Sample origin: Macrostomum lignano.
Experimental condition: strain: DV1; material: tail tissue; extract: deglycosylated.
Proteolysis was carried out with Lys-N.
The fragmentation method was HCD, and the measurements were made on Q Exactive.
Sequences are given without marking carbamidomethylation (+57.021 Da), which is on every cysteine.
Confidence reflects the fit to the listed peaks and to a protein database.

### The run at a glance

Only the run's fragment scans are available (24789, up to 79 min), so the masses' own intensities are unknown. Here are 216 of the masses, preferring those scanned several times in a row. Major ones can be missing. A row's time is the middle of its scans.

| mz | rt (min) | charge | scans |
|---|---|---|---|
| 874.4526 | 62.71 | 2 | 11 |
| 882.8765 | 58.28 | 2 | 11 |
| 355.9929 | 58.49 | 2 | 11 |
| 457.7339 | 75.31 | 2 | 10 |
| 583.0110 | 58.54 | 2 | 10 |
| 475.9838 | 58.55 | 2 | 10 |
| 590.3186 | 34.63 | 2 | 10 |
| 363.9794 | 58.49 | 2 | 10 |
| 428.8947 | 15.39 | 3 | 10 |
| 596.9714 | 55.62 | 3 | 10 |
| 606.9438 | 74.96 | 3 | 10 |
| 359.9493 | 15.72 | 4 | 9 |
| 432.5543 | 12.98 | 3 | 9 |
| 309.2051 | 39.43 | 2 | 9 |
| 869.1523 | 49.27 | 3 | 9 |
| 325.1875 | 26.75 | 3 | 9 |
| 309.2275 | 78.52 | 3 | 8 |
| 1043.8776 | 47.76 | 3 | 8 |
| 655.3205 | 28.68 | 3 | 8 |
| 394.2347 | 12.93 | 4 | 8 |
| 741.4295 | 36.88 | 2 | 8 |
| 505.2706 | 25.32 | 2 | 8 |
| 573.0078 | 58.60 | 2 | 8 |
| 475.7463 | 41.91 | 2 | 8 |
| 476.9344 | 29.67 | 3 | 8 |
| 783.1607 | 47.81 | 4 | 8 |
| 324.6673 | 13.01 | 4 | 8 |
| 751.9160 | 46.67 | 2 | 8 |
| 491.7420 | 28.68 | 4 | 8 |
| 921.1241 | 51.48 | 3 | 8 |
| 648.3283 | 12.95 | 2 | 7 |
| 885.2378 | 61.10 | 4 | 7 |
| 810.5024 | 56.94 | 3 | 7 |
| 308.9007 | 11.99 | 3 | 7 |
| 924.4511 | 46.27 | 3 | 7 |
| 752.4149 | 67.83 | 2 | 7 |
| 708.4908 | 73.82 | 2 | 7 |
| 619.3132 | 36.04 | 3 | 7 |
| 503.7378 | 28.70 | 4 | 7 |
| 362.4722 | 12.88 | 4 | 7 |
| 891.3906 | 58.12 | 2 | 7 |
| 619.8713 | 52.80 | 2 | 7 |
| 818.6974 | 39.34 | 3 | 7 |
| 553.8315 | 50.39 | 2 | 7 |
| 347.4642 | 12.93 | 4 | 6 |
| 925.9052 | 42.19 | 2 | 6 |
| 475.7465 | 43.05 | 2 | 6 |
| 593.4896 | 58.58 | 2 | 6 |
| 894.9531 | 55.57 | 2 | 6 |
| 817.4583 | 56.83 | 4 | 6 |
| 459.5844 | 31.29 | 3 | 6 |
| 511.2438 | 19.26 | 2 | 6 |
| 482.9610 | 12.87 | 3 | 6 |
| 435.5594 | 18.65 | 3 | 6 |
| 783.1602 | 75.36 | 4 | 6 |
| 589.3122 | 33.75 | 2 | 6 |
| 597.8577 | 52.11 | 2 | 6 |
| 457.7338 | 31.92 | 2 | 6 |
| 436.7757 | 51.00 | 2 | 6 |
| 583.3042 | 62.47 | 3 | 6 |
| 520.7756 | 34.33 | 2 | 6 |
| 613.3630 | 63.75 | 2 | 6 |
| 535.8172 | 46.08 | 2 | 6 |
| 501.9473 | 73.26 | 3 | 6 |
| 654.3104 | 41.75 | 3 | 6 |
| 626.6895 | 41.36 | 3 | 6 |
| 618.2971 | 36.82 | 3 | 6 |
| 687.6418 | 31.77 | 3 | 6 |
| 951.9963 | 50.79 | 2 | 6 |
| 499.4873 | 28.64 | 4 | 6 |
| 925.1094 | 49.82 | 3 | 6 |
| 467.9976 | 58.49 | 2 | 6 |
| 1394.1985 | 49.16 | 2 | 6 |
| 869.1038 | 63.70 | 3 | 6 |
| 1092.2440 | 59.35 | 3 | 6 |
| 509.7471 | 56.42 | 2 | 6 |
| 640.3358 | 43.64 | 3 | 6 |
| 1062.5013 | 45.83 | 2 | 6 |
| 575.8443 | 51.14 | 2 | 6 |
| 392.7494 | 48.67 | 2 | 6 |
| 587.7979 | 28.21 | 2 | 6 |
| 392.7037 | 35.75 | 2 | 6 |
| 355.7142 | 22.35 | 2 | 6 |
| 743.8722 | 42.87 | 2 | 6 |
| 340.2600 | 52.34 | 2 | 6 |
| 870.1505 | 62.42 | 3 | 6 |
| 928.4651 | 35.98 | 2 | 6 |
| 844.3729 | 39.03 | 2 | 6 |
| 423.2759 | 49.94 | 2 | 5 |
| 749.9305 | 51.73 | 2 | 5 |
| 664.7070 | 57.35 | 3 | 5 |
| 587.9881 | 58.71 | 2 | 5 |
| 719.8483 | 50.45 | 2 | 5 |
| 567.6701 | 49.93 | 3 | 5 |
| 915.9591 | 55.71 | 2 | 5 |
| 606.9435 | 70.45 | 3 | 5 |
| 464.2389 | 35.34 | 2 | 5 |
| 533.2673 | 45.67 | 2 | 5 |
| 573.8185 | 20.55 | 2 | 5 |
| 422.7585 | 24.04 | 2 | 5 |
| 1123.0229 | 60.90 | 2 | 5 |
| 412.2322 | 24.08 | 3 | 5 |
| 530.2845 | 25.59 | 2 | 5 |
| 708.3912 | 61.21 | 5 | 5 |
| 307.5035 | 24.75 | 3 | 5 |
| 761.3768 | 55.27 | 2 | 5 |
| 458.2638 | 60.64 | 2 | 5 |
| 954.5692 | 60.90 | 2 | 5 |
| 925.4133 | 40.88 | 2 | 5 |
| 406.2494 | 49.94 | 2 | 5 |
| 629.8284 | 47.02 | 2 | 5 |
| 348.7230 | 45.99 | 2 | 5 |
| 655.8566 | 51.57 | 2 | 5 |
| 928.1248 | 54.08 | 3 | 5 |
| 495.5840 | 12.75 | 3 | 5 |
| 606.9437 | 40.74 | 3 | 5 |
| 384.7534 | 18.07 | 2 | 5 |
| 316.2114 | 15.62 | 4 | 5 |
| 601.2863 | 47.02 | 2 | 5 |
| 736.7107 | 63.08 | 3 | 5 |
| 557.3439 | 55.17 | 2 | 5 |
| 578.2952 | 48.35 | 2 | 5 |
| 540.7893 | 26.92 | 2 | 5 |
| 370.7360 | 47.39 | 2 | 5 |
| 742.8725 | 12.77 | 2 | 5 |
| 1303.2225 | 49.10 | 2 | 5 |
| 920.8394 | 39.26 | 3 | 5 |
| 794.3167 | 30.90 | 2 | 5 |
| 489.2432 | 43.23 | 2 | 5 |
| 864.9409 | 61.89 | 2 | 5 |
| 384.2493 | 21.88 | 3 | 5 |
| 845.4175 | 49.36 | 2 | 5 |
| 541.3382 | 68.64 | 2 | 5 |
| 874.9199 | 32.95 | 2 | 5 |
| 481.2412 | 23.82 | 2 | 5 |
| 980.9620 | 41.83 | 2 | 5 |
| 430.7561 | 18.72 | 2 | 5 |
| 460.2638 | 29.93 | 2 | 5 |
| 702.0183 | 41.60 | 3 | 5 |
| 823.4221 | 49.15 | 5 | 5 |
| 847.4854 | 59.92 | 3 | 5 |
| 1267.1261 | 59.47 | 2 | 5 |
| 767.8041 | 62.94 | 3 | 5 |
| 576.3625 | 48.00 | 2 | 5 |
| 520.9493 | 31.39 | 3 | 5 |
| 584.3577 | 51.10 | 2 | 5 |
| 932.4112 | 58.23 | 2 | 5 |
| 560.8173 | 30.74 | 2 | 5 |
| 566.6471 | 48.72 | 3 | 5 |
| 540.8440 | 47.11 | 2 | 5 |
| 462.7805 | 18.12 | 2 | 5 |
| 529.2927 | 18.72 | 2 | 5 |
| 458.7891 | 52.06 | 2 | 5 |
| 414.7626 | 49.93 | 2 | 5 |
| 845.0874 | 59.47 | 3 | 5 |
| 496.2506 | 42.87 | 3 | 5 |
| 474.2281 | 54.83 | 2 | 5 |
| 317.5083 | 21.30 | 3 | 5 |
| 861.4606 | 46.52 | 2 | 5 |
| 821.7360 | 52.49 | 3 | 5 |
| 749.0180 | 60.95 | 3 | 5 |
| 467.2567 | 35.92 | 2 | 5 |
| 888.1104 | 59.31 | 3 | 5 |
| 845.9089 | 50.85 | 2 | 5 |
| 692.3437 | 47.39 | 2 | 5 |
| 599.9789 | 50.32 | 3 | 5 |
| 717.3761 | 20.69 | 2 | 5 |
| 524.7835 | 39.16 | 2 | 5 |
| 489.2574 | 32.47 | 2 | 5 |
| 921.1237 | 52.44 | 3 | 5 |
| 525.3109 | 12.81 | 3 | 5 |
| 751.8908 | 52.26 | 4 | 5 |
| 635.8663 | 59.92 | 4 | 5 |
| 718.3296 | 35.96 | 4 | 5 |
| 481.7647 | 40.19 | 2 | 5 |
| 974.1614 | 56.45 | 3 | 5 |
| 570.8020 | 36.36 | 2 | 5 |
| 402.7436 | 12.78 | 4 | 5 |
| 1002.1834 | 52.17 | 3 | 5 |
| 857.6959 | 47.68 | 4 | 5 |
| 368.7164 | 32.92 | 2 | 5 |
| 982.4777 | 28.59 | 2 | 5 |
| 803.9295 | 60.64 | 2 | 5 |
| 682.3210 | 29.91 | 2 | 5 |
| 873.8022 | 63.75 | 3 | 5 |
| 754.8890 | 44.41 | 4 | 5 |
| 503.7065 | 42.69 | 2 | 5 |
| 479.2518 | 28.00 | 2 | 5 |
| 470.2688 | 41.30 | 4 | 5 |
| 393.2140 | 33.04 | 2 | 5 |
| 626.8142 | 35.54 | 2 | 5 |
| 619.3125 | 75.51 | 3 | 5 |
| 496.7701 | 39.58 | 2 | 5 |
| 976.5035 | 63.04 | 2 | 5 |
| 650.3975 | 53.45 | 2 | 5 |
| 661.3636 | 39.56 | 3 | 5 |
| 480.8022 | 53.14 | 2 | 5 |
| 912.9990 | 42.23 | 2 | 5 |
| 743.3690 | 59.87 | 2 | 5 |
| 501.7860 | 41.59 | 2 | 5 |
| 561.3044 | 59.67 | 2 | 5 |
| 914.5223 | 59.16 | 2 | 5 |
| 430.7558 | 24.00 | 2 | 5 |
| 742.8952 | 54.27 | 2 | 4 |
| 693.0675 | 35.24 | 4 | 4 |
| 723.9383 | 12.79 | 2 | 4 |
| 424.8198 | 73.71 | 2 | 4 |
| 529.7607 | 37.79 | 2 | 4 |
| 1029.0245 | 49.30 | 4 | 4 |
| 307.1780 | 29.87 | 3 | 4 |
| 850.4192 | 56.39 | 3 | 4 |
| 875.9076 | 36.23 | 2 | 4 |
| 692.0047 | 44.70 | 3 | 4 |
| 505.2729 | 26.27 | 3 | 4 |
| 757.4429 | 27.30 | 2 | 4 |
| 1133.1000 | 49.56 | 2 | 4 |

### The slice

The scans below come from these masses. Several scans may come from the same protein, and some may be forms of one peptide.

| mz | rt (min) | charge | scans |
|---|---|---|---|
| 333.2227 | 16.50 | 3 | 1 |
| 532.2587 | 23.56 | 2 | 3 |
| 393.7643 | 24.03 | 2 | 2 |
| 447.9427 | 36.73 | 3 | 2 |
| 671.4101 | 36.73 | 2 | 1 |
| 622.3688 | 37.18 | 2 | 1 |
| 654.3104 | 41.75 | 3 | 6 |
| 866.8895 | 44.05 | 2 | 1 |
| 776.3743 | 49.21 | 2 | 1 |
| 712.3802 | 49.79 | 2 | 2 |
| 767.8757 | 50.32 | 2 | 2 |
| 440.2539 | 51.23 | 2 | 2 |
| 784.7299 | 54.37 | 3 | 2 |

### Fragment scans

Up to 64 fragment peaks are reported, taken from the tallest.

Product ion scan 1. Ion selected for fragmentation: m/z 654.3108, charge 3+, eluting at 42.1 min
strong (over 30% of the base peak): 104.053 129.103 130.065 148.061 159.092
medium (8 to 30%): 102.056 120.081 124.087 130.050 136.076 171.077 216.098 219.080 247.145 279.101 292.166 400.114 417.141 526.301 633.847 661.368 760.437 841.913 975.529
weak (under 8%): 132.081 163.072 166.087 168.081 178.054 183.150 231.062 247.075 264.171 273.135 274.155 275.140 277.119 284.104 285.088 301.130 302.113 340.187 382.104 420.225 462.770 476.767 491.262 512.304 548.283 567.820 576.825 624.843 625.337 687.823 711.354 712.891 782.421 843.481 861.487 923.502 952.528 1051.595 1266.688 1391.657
Sequences that fit: not identified

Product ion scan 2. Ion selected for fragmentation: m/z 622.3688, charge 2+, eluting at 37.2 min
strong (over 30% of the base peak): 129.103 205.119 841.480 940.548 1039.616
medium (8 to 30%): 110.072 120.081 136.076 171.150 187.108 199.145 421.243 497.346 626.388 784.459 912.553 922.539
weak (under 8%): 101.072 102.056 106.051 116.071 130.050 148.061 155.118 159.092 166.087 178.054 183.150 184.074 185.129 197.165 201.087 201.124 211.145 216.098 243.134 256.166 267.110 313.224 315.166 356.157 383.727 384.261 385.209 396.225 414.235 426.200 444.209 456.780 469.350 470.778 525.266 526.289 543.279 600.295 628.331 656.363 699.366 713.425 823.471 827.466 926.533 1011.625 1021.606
Sequences that fit:
1) KIAALESAGVVVS [high, 99%]
Source protein: CoA_binding domain-containing protein (A0A1I8FEZ0)
Identified fragments:
106.051  y1
205.119  y2
313.224  b3
384.261  b4
497.346  b5
626.388  b6
713.425  b7
784.459  b8
841.480  b9
421.243  b9++
940.548  b10
470.778  b10++
1039.616  b11
187.108  y2-H2O
383.727  b8-H2O++
823.471  b9-H2O
922.539  b10-H2O
1021.606  b11-H2O
469.350  a5
912.553  a10
1011.625  a11
171.150  int VV-CO
185.129  int IA
199.145  int VV
216.098  int SAG
243.134  int LE
256.166  int IAA
315.166  int SAGV
385.209  int AALE
102.056  imm. E

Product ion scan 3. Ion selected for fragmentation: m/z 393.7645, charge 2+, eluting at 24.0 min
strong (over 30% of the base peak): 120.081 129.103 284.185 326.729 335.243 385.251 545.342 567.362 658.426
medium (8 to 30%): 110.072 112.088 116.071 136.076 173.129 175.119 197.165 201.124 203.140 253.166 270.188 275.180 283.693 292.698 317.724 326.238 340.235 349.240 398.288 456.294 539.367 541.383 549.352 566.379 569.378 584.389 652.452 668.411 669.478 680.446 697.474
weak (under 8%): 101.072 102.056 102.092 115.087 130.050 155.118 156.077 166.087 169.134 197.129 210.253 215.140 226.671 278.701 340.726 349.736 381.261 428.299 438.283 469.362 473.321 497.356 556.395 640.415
Sequences that fit:
1) KIRVSLA [fairly high, 95%]
Source protein: 40S ribosomal protein S25 (BOX15_Mlig000783g3, A0A267E3T5)
Identified fragments:
203.140  y2
545.342  y5
658.426  y6
398.288  b3
497.356  b4
584.389  b5
292.698  b5++
697.474  b6
349.240  b6++
640.415  y6-H2O
381.261  b3-NH3
566.379  b5-H2O
567.362  b5-NH3
283.693  b5-H2O++
284.185  b5-NH3++
680.446  b6-NH3
340.235  b6-H2O++
340.726  b6-NH3++
469.362  a4
556.395  a5
669.478  a6
385.251  parent-NH3++
456.294  int IRVS
112.088  imm. R-NH3

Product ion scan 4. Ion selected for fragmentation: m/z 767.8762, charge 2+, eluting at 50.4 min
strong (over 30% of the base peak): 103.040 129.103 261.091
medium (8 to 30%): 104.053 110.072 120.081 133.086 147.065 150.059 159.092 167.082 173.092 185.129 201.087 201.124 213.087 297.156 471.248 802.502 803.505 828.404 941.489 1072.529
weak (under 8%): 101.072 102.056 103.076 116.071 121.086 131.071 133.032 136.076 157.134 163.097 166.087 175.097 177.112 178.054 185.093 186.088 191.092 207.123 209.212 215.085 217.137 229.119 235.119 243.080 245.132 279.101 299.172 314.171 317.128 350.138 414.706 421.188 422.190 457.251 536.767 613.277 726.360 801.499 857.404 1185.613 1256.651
Sequences that fit:
1) KSPAQMGQLMLAEM [fairly high, 90%]
Source protein: CoA_binding domain-containing protein (A0A1I8FEZ0)
Identified fragments:
150.059  y1
279.101  y2
350.138  y3
828.404  b8
414.706  b8++
941.489  b9
471.248  b9++
1072.529  b10
536.767  b10++
1185.613  b11
1256.651  b12
261.091  y2-H2O
297.156  int PAQ
299.172  int GQL
314.171  int LAE
317.128  int QMG
613.277  int PAQMGQ
101.072  imm. Q
102.056  imm. E
104.053  imm. M

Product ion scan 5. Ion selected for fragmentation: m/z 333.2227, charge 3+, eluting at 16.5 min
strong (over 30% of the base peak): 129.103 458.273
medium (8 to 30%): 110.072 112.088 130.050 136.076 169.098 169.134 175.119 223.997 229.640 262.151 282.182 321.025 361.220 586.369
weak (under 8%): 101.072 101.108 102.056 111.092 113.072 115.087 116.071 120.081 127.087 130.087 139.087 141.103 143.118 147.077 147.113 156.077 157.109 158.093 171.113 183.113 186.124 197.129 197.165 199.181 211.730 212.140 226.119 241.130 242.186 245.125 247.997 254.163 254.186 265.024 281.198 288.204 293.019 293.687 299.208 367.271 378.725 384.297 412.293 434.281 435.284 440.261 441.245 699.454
Sequences that fit:
1) KGLIKPVSR [high, 99%]
Source protein: 40S ribosomal protein S25 (BOX15_Mlig000783g3, A0A267E3T5)
Identified fragments:
175.119  y1
262.151  y2
361.220  y3
458.273  y4
229.640  y4++
586.369  y5
293.687  y5++
699.454  y6
435.284  y8++
186.124  b2
299.208  b3
412.293  b4
157.109  y1-H2O
158.093  y1-NH3
245.125  y2-NH3
440.261  y4-H2O
441.245  y4-NH3
169.098  b2-NH3
281.198  b3-H2O
282.182  b3-NH3
141.103  b3-H2O++
101.108  a1
384.297  a4
143.118  int GL-CO
169.134  int PV-CO
171.113  int GL
197.129  int PV
242.186  int IK
112.088  imm. R-NH3

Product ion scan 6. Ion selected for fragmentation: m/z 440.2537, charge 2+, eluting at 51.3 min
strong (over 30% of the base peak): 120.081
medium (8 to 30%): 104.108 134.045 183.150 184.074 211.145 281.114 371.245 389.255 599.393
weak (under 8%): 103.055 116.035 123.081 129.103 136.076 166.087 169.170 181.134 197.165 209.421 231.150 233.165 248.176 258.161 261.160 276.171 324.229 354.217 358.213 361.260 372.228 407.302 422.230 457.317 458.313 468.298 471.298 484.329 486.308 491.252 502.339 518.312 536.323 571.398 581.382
Sequences that fit:
1) PIFIKDF [low, 55%]
2) anything else [low, 45%]
Source protein: CS domain-containing protein (BOX15_Mlig028256g4, A0A267DI32), if the peptide is right
Identified fragments:
166.087  y1
281.114  y2
211.145  b2
358.213  b3
471.298  b4
599.393  b5
581.382  b5-H2O
183.150  a2
571.398  a5
233.165  int IF-CO
261.160  int IF
389.255  int FIK
502.339  int IFIK
120.081  imm. F

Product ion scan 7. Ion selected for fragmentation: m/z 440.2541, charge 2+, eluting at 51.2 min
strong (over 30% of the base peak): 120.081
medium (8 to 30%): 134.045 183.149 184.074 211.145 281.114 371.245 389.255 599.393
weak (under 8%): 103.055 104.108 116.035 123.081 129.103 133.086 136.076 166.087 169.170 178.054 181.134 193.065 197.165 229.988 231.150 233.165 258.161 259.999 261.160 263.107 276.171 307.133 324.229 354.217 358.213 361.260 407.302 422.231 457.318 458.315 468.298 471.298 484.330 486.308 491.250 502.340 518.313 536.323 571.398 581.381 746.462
Sequences that fit:
1) PIFIKDF [medium, 75%]
2) anything else [very low, 25%]
Source protein: CS domain-containing protein (BOX15_Mlig028256g4, A0A267DI32), if the peptide is right
Identified fragments:
166.087  y1
281.114  y2
211.145  b2
358.213  b3
471.298  b4
599.393  b5
581.381  b5-H2O
183.149  a2
571.398  a5
233.165  int IF-CO
261.160  int IF
389.255  int FIK
502.340  int IFIK
120.081  imm. F

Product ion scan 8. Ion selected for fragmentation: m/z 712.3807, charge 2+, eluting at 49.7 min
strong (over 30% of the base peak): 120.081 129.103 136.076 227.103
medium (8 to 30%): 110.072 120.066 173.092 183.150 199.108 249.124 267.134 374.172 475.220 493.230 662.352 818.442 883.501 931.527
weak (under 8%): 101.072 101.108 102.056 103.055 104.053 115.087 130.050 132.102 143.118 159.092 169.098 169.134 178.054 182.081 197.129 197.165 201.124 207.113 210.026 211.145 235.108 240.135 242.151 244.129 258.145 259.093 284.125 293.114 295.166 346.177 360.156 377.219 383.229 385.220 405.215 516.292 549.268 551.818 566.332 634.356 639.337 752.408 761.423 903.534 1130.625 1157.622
Sequences that fit:
1) KEYAGIVGLPEFT [high, 99%]
Source protein: Aspartate aminotransferase (BOX15_Mlig003462g3, A0A267DMS9)
Identified fragments:
120.066  y1
267.134  y2
493.230  y4
258.145  b2
549.268  b5
662.352  b6
761.423  b7
818.442  b8
931.527  b9
1157.622  b11
102.056  y1-H2O
249.124  y2-H2O
240.135  b2-H2O
475.220  b4-NH3
101.108  a1
634.356  a6
903.534  a9
183.150  int LP-CO
199.108  int PE-CO
207.113  int YA-CO
211.145  int LP
227.103  int PE
235.108  int YA
242.151  int AGI
293.114  int EY
374.172  int PEF
405.215  int YAGI
120.081  imm. F
136.076  imm. Y

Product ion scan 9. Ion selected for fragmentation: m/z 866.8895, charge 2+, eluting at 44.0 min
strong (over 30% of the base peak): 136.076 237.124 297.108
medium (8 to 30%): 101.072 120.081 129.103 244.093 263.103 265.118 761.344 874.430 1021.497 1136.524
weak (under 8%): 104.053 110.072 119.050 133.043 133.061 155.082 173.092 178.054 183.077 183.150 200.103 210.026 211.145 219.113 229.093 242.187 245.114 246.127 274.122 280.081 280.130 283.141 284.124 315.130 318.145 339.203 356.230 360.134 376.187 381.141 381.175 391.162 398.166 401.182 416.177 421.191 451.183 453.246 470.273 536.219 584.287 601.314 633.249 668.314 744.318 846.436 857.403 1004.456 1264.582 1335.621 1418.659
Sequences that fit:
1) KLNNMCLFDQATYD [high, 99%]
Source protein: 40S ribosomal protein S25 (BOX15_Mlig000783g3, A0A267E3T5)
Identified fragments:
297.108  y2
242.187  b2
356.230  b3
470.273  b4
601.314  b5
761.344  b6
874.430  b7
1021.497  b8
1136.524  b9
1264.582  b10
1335.621  b11
668.314  b11++
451.183  y4-H2O
339.203  b3-NH3
453.246  b4-NH3
584.287  b5-NH3
744.318  b6-NH3
857.403  b7-NH3
1418.659  b12-H2O
846.436  a7
155.082  int AT-H2O
173.092  int AT
200.103  int QA
229.093  int NN
237.124  int TY-CO
244.093  int DQ
246.127  int CL-CO
263.103  int FD
265.118  int TY
274.122  int CL
315.130  int DQA
360.134  int NNM
376.187  int LFD
391.162  int FDQ
416.177  int DQAT
421.191  int CLF
536.219  int CLFD
101.072  imm. Q
104.053  imm. M
120.081  imm. F
133.043  imm. C(cam)
136.076  imm. Y

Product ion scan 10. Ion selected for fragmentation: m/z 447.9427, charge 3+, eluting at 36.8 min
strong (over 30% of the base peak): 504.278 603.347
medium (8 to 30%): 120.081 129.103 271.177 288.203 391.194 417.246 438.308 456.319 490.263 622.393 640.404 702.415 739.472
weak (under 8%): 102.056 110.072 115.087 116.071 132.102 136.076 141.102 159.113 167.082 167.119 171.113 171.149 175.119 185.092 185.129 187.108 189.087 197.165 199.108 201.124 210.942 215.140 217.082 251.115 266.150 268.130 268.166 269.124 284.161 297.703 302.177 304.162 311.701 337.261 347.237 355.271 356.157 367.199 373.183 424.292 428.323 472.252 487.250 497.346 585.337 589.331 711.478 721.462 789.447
Sequences that fit:
1) KLITPSVVSERL [high, 99%]
Source protein: 40S ribosomal protein S25 (BOX15_Mlig000783g3, A0A267E3T5)
Identified fragments:
132.102  y1
288.203  y2
417.246  y3
504.278  y4
603.347  y5
302.177  y5++
702.415  y6
789.447  y7
355.271  b3
456.319  b4
640.404  b6
739.472  b7
271.177  y2-NH3
487.250  y4-NH3
585.337  y5-H2O
337.261  b3-H2O
438.308  b4-H2O
622.393  b6-H2O
311.701  b6-H2O++
721.462  b7-H2O
428.323  a4
711.478  a7
159.113  int SV-CO
167.082  int PS-H2O
171.113  int TP-CO
185.092  int PS
187.108  int SV
189.087  int SE-CO
199.108  int TP
215.140  int IT
217.082  int SE
266.150  int PSV-H2O
284.161  int PSV
373.183  int SER
472.252  int VSER
102.056  imm. E

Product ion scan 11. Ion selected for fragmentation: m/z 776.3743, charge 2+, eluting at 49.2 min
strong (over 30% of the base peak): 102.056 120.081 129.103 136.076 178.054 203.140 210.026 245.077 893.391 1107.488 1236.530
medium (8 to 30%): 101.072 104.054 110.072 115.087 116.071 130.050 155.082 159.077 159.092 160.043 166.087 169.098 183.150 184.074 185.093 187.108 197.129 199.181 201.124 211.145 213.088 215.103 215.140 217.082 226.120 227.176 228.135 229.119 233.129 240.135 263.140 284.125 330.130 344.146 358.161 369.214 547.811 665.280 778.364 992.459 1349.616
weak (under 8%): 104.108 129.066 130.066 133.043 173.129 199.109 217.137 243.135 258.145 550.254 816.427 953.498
Sequences that fit:
1) KEYEDIDVDELLA [high, 99%]
Source protein: Tropomodulin (BOX15_Mlig002724g1, A0A267ETV0)
Identified fragments:
203.140  y2
258.145  b2
550.254  b4
665.280  b5
778.364  b6
893.391  b7
992.459  b8
1107.488  b9
1236.530  b10
1349.616  b11
240.135  b2-H2O
330.130  int DVD
344.146  int DID
358.161  int EDI
102.056  imm. E
136.076  imm. Y

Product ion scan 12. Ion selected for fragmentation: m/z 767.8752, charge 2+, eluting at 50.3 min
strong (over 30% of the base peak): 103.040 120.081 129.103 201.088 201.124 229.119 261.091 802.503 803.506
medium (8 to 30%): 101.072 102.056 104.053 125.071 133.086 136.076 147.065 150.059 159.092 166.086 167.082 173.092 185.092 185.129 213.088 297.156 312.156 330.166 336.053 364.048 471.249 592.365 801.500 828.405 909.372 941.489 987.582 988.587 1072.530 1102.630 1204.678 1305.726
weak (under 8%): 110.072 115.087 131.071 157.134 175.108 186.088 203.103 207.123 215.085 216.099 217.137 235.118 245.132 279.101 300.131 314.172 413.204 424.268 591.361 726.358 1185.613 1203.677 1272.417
Same precursor as scan 4 and at about the same time. The peaks in common include scan 4's b8, b9, b9++, b10, b11, y1 and y2.
Sequences that fit:
1) KSPAQMGQLMLAEM [fairly high, 90%]
Source protein: CoA_binding domain-containing protein (A0A1I8FEZ0)
Identified fragments:
150.059  y1
279.101  y2
828.405  b8
941.489  b9
471.249  b9++
1072.530  b10
1185.613  b11
261.091  y2-H2O
101.072  imm. Q
102.056  imm. E
104.053  imm. M

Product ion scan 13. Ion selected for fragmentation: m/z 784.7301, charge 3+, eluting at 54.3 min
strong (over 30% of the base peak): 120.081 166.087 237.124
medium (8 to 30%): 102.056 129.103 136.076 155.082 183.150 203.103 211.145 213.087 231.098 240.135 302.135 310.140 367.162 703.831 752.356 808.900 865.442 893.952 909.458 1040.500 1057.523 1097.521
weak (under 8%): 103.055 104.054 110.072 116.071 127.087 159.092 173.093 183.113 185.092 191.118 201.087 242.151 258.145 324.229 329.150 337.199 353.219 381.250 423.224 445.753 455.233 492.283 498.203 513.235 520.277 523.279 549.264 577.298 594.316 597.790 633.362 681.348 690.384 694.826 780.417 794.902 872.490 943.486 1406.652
Sequences that fit:
1) KAHWASVEMGPPDPILGVTEAF [high, 99%]
Source protein: Aspartate aminotransferase (BOX15_Mlig003462g3, A0A267DMS9)
Identified fragments:
166.087  y1
237.124  y2
337.199  b3
523.279  b4
594.316  b5
681.348  b6
780.417  b7
909.458  b8
455.233  b8++
1040.500  b9
1097.521  b10
549.264  b10++
597.790  b11++
1406.652  b13
703.831  b13++
752.356  b14++
808.900  b15++
865.442  b16++
893.952  b17++
943.486  b18++
183.113  b2-NH3
694.826  b13-H2O++
127.087  int GP-CO
155.082  int GP
173.093  int EA-CO
183.150  int PI-CO
185.092  int PD-CO
201.087  int EA
203.103  int TE-CO
211.145  int PI
213.087  int PD
231.098  int TE
240.135  int ASV-H2O
258.145  int ASV
302.135  int TEA
310.140  int PPD
324.229  int PIL
367.162  int GPPD
381.250  int PILG
423.224  int PDPI
520.277  int PPDPI
633.362  int PPDPIL
102.056  imm. E
104.054  imm. M
110.072  imm. H
120.081  imm. F
159.092  imm. W

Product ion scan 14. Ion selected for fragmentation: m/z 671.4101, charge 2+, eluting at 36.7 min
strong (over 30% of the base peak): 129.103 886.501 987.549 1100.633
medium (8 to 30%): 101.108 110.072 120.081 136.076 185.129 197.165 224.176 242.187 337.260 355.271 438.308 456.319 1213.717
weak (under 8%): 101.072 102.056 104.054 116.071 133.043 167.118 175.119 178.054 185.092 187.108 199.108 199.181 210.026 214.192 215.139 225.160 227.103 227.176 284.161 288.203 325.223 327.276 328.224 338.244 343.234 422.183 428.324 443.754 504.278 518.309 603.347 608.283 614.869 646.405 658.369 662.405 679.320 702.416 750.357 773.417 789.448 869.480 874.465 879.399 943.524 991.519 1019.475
The same neutral mass as scan 10, in a different charge state and at about the same time. Recurring here: scan 10's b3, b4, y2, y4, y5, y6 and y7.
Sequences that fit:
1) KLITPSVVSERL [high, 99%]
Source protein: 40S ribosomal protein S25 (BOX15_Mlig000783g3, A0A267E3T5)
Identified fragments:
288.203  y2
504.278  y4
603.347  y5
702.416  y6
789.448  y7
886.501  y8
443.754  y8++
987.549  y9
1100.633  y10
1213.717  y11
242.187  b2
355.271  b3
456.319  b4
869.480  y8-NH3
224.176  b2-H2O
225.160  b2-NH3
337.260  b3-H2O
338.244  b3-NH3
438.308  b4-H2O
101.108  a1
214.192  a2
327.276  a3
428.324  a4
662.405  parent-H2O++
185.092  int PS
187.108  int SV
199.108  int TP
199.181  int LI-CO
215.139  int IT
227.176  int LI
284.161  int PSV
328.224  int LIT
102.056  imm. E

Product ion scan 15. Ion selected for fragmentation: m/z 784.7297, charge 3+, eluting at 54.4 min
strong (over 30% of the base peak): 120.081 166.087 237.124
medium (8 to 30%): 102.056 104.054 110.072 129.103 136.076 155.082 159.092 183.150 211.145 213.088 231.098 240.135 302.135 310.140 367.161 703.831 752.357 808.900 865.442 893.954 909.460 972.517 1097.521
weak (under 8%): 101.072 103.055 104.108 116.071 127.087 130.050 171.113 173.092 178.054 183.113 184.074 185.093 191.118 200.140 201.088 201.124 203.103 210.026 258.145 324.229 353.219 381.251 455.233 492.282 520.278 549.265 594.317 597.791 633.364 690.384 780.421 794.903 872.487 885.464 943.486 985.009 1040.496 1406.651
The same precursor as scan 13 and at about the same time. The peaks in common include scan 13's b13++, b14++, b15++, b16++, b17++, b18++, y1 and y2.
Sequences that fit:
1) KAHWASVEMGPPDPILGVTEAF [high, 99%]
Source protein: Aspartate aminotransferase (BOX15_Mlig003462g3, A0A267DMS9)
Identified fragments:
166.087  y1
237.124  y2
200.140  b2
594.317  b5
780.421  b7
909.460  b8
455.233  b8++
1040.496  b9
1097.521  b10
549.265  b10++
597.791  b11++
1406.651  b13
703.831  b13++
752.357  b14++
808.900  b15++
865.442  b16++
893.954  b17++
943.486  b18++
183.113  b2-NH3
985.009  b19-H2O++
127.087  int GP-CO
155.082  int GP
171.113  int LG
173.092  int EA-CO
183.150  int PI-CO
185.093  int PD-CO
201.088  int EA
201.124  int VT
203.103  int TE-CO
211.145  int PI
213.088  int PD
231.098  int TE
240.135  int ASV-H2O
258.145  int ASV
302.135  int TEA
310.140  int PPD
324.229  int PIL
367.161  int GPPD
381.251  int PILG
520.278  int PPDPI
633.364  int PPDPIL
102.056  imm. E
104.054  imm. M
110.072  imm. H
120.081  imm. F
159.092  imm. W

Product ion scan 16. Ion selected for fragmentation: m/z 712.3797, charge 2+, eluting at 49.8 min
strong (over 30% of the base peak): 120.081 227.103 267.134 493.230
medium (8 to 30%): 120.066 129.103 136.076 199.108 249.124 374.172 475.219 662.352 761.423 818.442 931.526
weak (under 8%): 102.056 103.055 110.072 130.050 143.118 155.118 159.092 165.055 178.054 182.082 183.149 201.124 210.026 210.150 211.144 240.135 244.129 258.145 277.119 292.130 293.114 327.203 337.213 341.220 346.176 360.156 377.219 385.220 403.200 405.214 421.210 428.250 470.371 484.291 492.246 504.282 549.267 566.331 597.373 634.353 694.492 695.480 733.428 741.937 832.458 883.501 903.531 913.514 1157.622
The same precursor as scan 8 and at about the same time. The peaks in common include scan 8's b6, b7, b8, b9, b11, y1, y2 and y4.
Sequences that fit:
1) KEYAGIVGLPEFT [high, 99%]
Source protein: Aspartate aminotransferase (BOX15_Mlig003462g3, A0A267DMS9)
Identified fragments:
120.066  y1
267.134  y2
493.230  y4
258.145  b2
421.210  b3
492.246  b4
549.267  b5
662.352  b6
761.423  b7
818.442  b8
931.526  b9
1157.622  b11
102.056  y1-H2O
249.124  y2-H2O
240.135  b2-H2O
403.200  b3-H2O
475.219  b4-NH3
913.514  b9-H2O
634.353  a6
733.428  a7
903.531  a9
183.149  int LP-CO
199.108  int PE-CO
211.144  int LP
227.103  int PE
277.119  int EF
292.130  int YAG
293.114  int EY
327.203  int GIVG
341.220  int AGIV
374.172  int PEF
405.214  int YAGI
120.081  imm. F
136.076  imm. Y

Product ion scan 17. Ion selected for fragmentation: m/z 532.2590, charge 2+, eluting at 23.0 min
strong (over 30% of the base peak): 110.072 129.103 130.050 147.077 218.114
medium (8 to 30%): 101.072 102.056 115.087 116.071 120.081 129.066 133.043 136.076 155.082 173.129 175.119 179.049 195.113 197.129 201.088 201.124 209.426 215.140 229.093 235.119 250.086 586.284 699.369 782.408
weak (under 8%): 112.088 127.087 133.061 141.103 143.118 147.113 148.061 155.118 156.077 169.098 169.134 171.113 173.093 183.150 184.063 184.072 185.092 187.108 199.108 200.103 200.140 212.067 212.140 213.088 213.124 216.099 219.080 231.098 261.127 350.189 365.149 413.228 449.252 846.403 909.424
Sequences that fit:
1) KAEEQLM[+15.9949]AQ [high, 99%]
Source protein: Aspartate aminotransferase (BOX15_Mlig003462g3, A0A267DMS9)
Identified fragments:
147.077  y1
218.114  y2
365.149  y3
200.140  b2
586.284  b5
699.369  b6
350.189  b6++
846.403  b7
129.066  y1-H2O
130.050  y1-NH3
200.103  y2-H2O
201.088  y2-NH3
782.408  b7-CH4SO
101.072  imm. Q
102.056  imm. E

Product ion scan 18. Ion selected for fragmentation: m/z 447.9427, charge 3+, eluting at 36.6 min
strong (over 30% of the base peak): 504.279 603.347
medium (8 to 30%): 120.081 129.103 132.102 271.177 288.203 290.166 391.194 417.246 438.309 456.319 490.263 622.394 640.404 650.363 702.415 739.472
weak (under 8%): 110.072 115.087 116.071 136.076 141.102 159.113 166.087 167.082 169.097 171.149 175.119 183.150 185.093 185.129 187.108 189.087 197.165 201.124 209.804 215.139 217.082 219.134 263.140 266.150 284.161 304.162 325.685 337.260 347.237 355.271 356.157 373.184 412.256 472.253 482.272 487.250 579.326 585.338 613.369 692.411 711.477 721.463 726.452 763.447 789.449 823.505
The same precursor as scan 10 and at about the same time. The peaks in common include that scan's b7, y1, y2, y3, y4, y5, y6 and y7.
Sequences that fit:
1) KLITPSVVSERL [high, 99%]
Source protein: 40S ribosomal protein S25 (BOX15_Mlig000783g3, A0A267E3T5)
Identified fragments:
132.102  y1
288.203  y2
417.246  y3
504.279  y4
603.347  y5
702.415  y6
789.449  y7
355.271  b3
456.319  b4
640.404  b6
739.472  b7
271.177  y2-NH3
487.250  y4-NH3
585.338  y5-H2O
337.260  b3-H2O
438.309  b4-H2O
622.394  b6-H2O
721.463  b7-H2O
711.477  a7
159.113  int SV-CO
167.082  int PS-H2O
169.097  int SV-H2O
185.093  int PS
187.108  int SV
189.087  int SE-CO
215.139  int IT
217.082  int SE
266.150  int PSV-H2O
284.161  int PSV
373.184  int SER
472.253  int VSER

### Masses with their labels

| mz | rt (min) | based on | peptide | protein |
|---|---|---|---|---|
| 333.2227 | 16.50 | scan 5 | KGLIKPVSR | 40S ribosomal protein S25 (A0A267E3T5) |
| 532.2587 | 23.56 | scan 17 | KAEEQLM[+15.9949]AQ | Aspartate aminotransferase (A0A267DMS9) |
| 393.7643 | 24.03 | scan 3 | KIRVSLA | 40S ribosomal protein S25 (A0A267E3T5) |
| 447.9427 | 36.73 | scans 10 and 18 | KLITPSVVSERL | 40S ribosomal protein S25 (A0A267E3T5) |
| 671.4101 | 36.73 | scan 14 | KLITPSVVSERL | 40S ribosomal protein S25 (A0A267E3T5) |
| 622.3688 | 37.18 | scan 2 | KIAALESAGVVVS | CoA_binding domain-containing protein (A0A1I8FEZ0) |
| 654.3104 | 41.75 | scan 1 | no label | - |
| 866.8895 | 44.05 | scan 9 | KLNNMCLFDQATYD | 40S ribosomal protein S25 (A0A267E3T5) |
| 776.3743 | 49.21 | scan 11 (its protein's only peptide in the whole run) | KEYEDIDVDELLA | Tropomodulin (A0A267ETV0) (rests on one peptide) |
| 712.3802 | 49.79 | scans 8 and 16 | KEYAGIVGLPEFT | Aspartate aminotransferase (A0A267DMS9) |
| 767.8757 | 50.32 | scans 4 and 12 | KSPAQMGQLMLAEM | CoA_binding domain-containing protein (A0A1I8FEZ0) |
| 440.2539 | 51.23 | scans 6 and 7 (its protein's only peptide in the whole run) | PIFIKDF (uncertain) | CS domain-containing protein (A0A267DI32), if the peptide is right (rests on one peptide) |
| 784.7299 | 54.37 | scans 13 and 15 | KAHWASVEMGPPDPILGVTEAF | Aspartate aminotransferase (A0A267DMS9) |

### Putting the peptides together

- Scans 2, 4 and 12: 2 peptides of CoA_binding domain-containing protein (A0A1I8FEZ0). These scans cover residues 331-357 of its 363 residues.
- Scans 3, 5, 9, 10, 14 and 18: 4 peptides of 40S ribosomal protein S25 (BOX15_Mlig000783g3, A0A267E3T5). These scans cover residues 42-55, 65-83 and 93-101 of its 116 residues.
- Scans 8, 13, 15, 16 and 17: 3 peptides of Aspartate aminotransferase (BOX15_Mlig003462g3, A0A267DMS9). These scans cover residues 26-47, 78-86 and 90-102 of its 425 residues.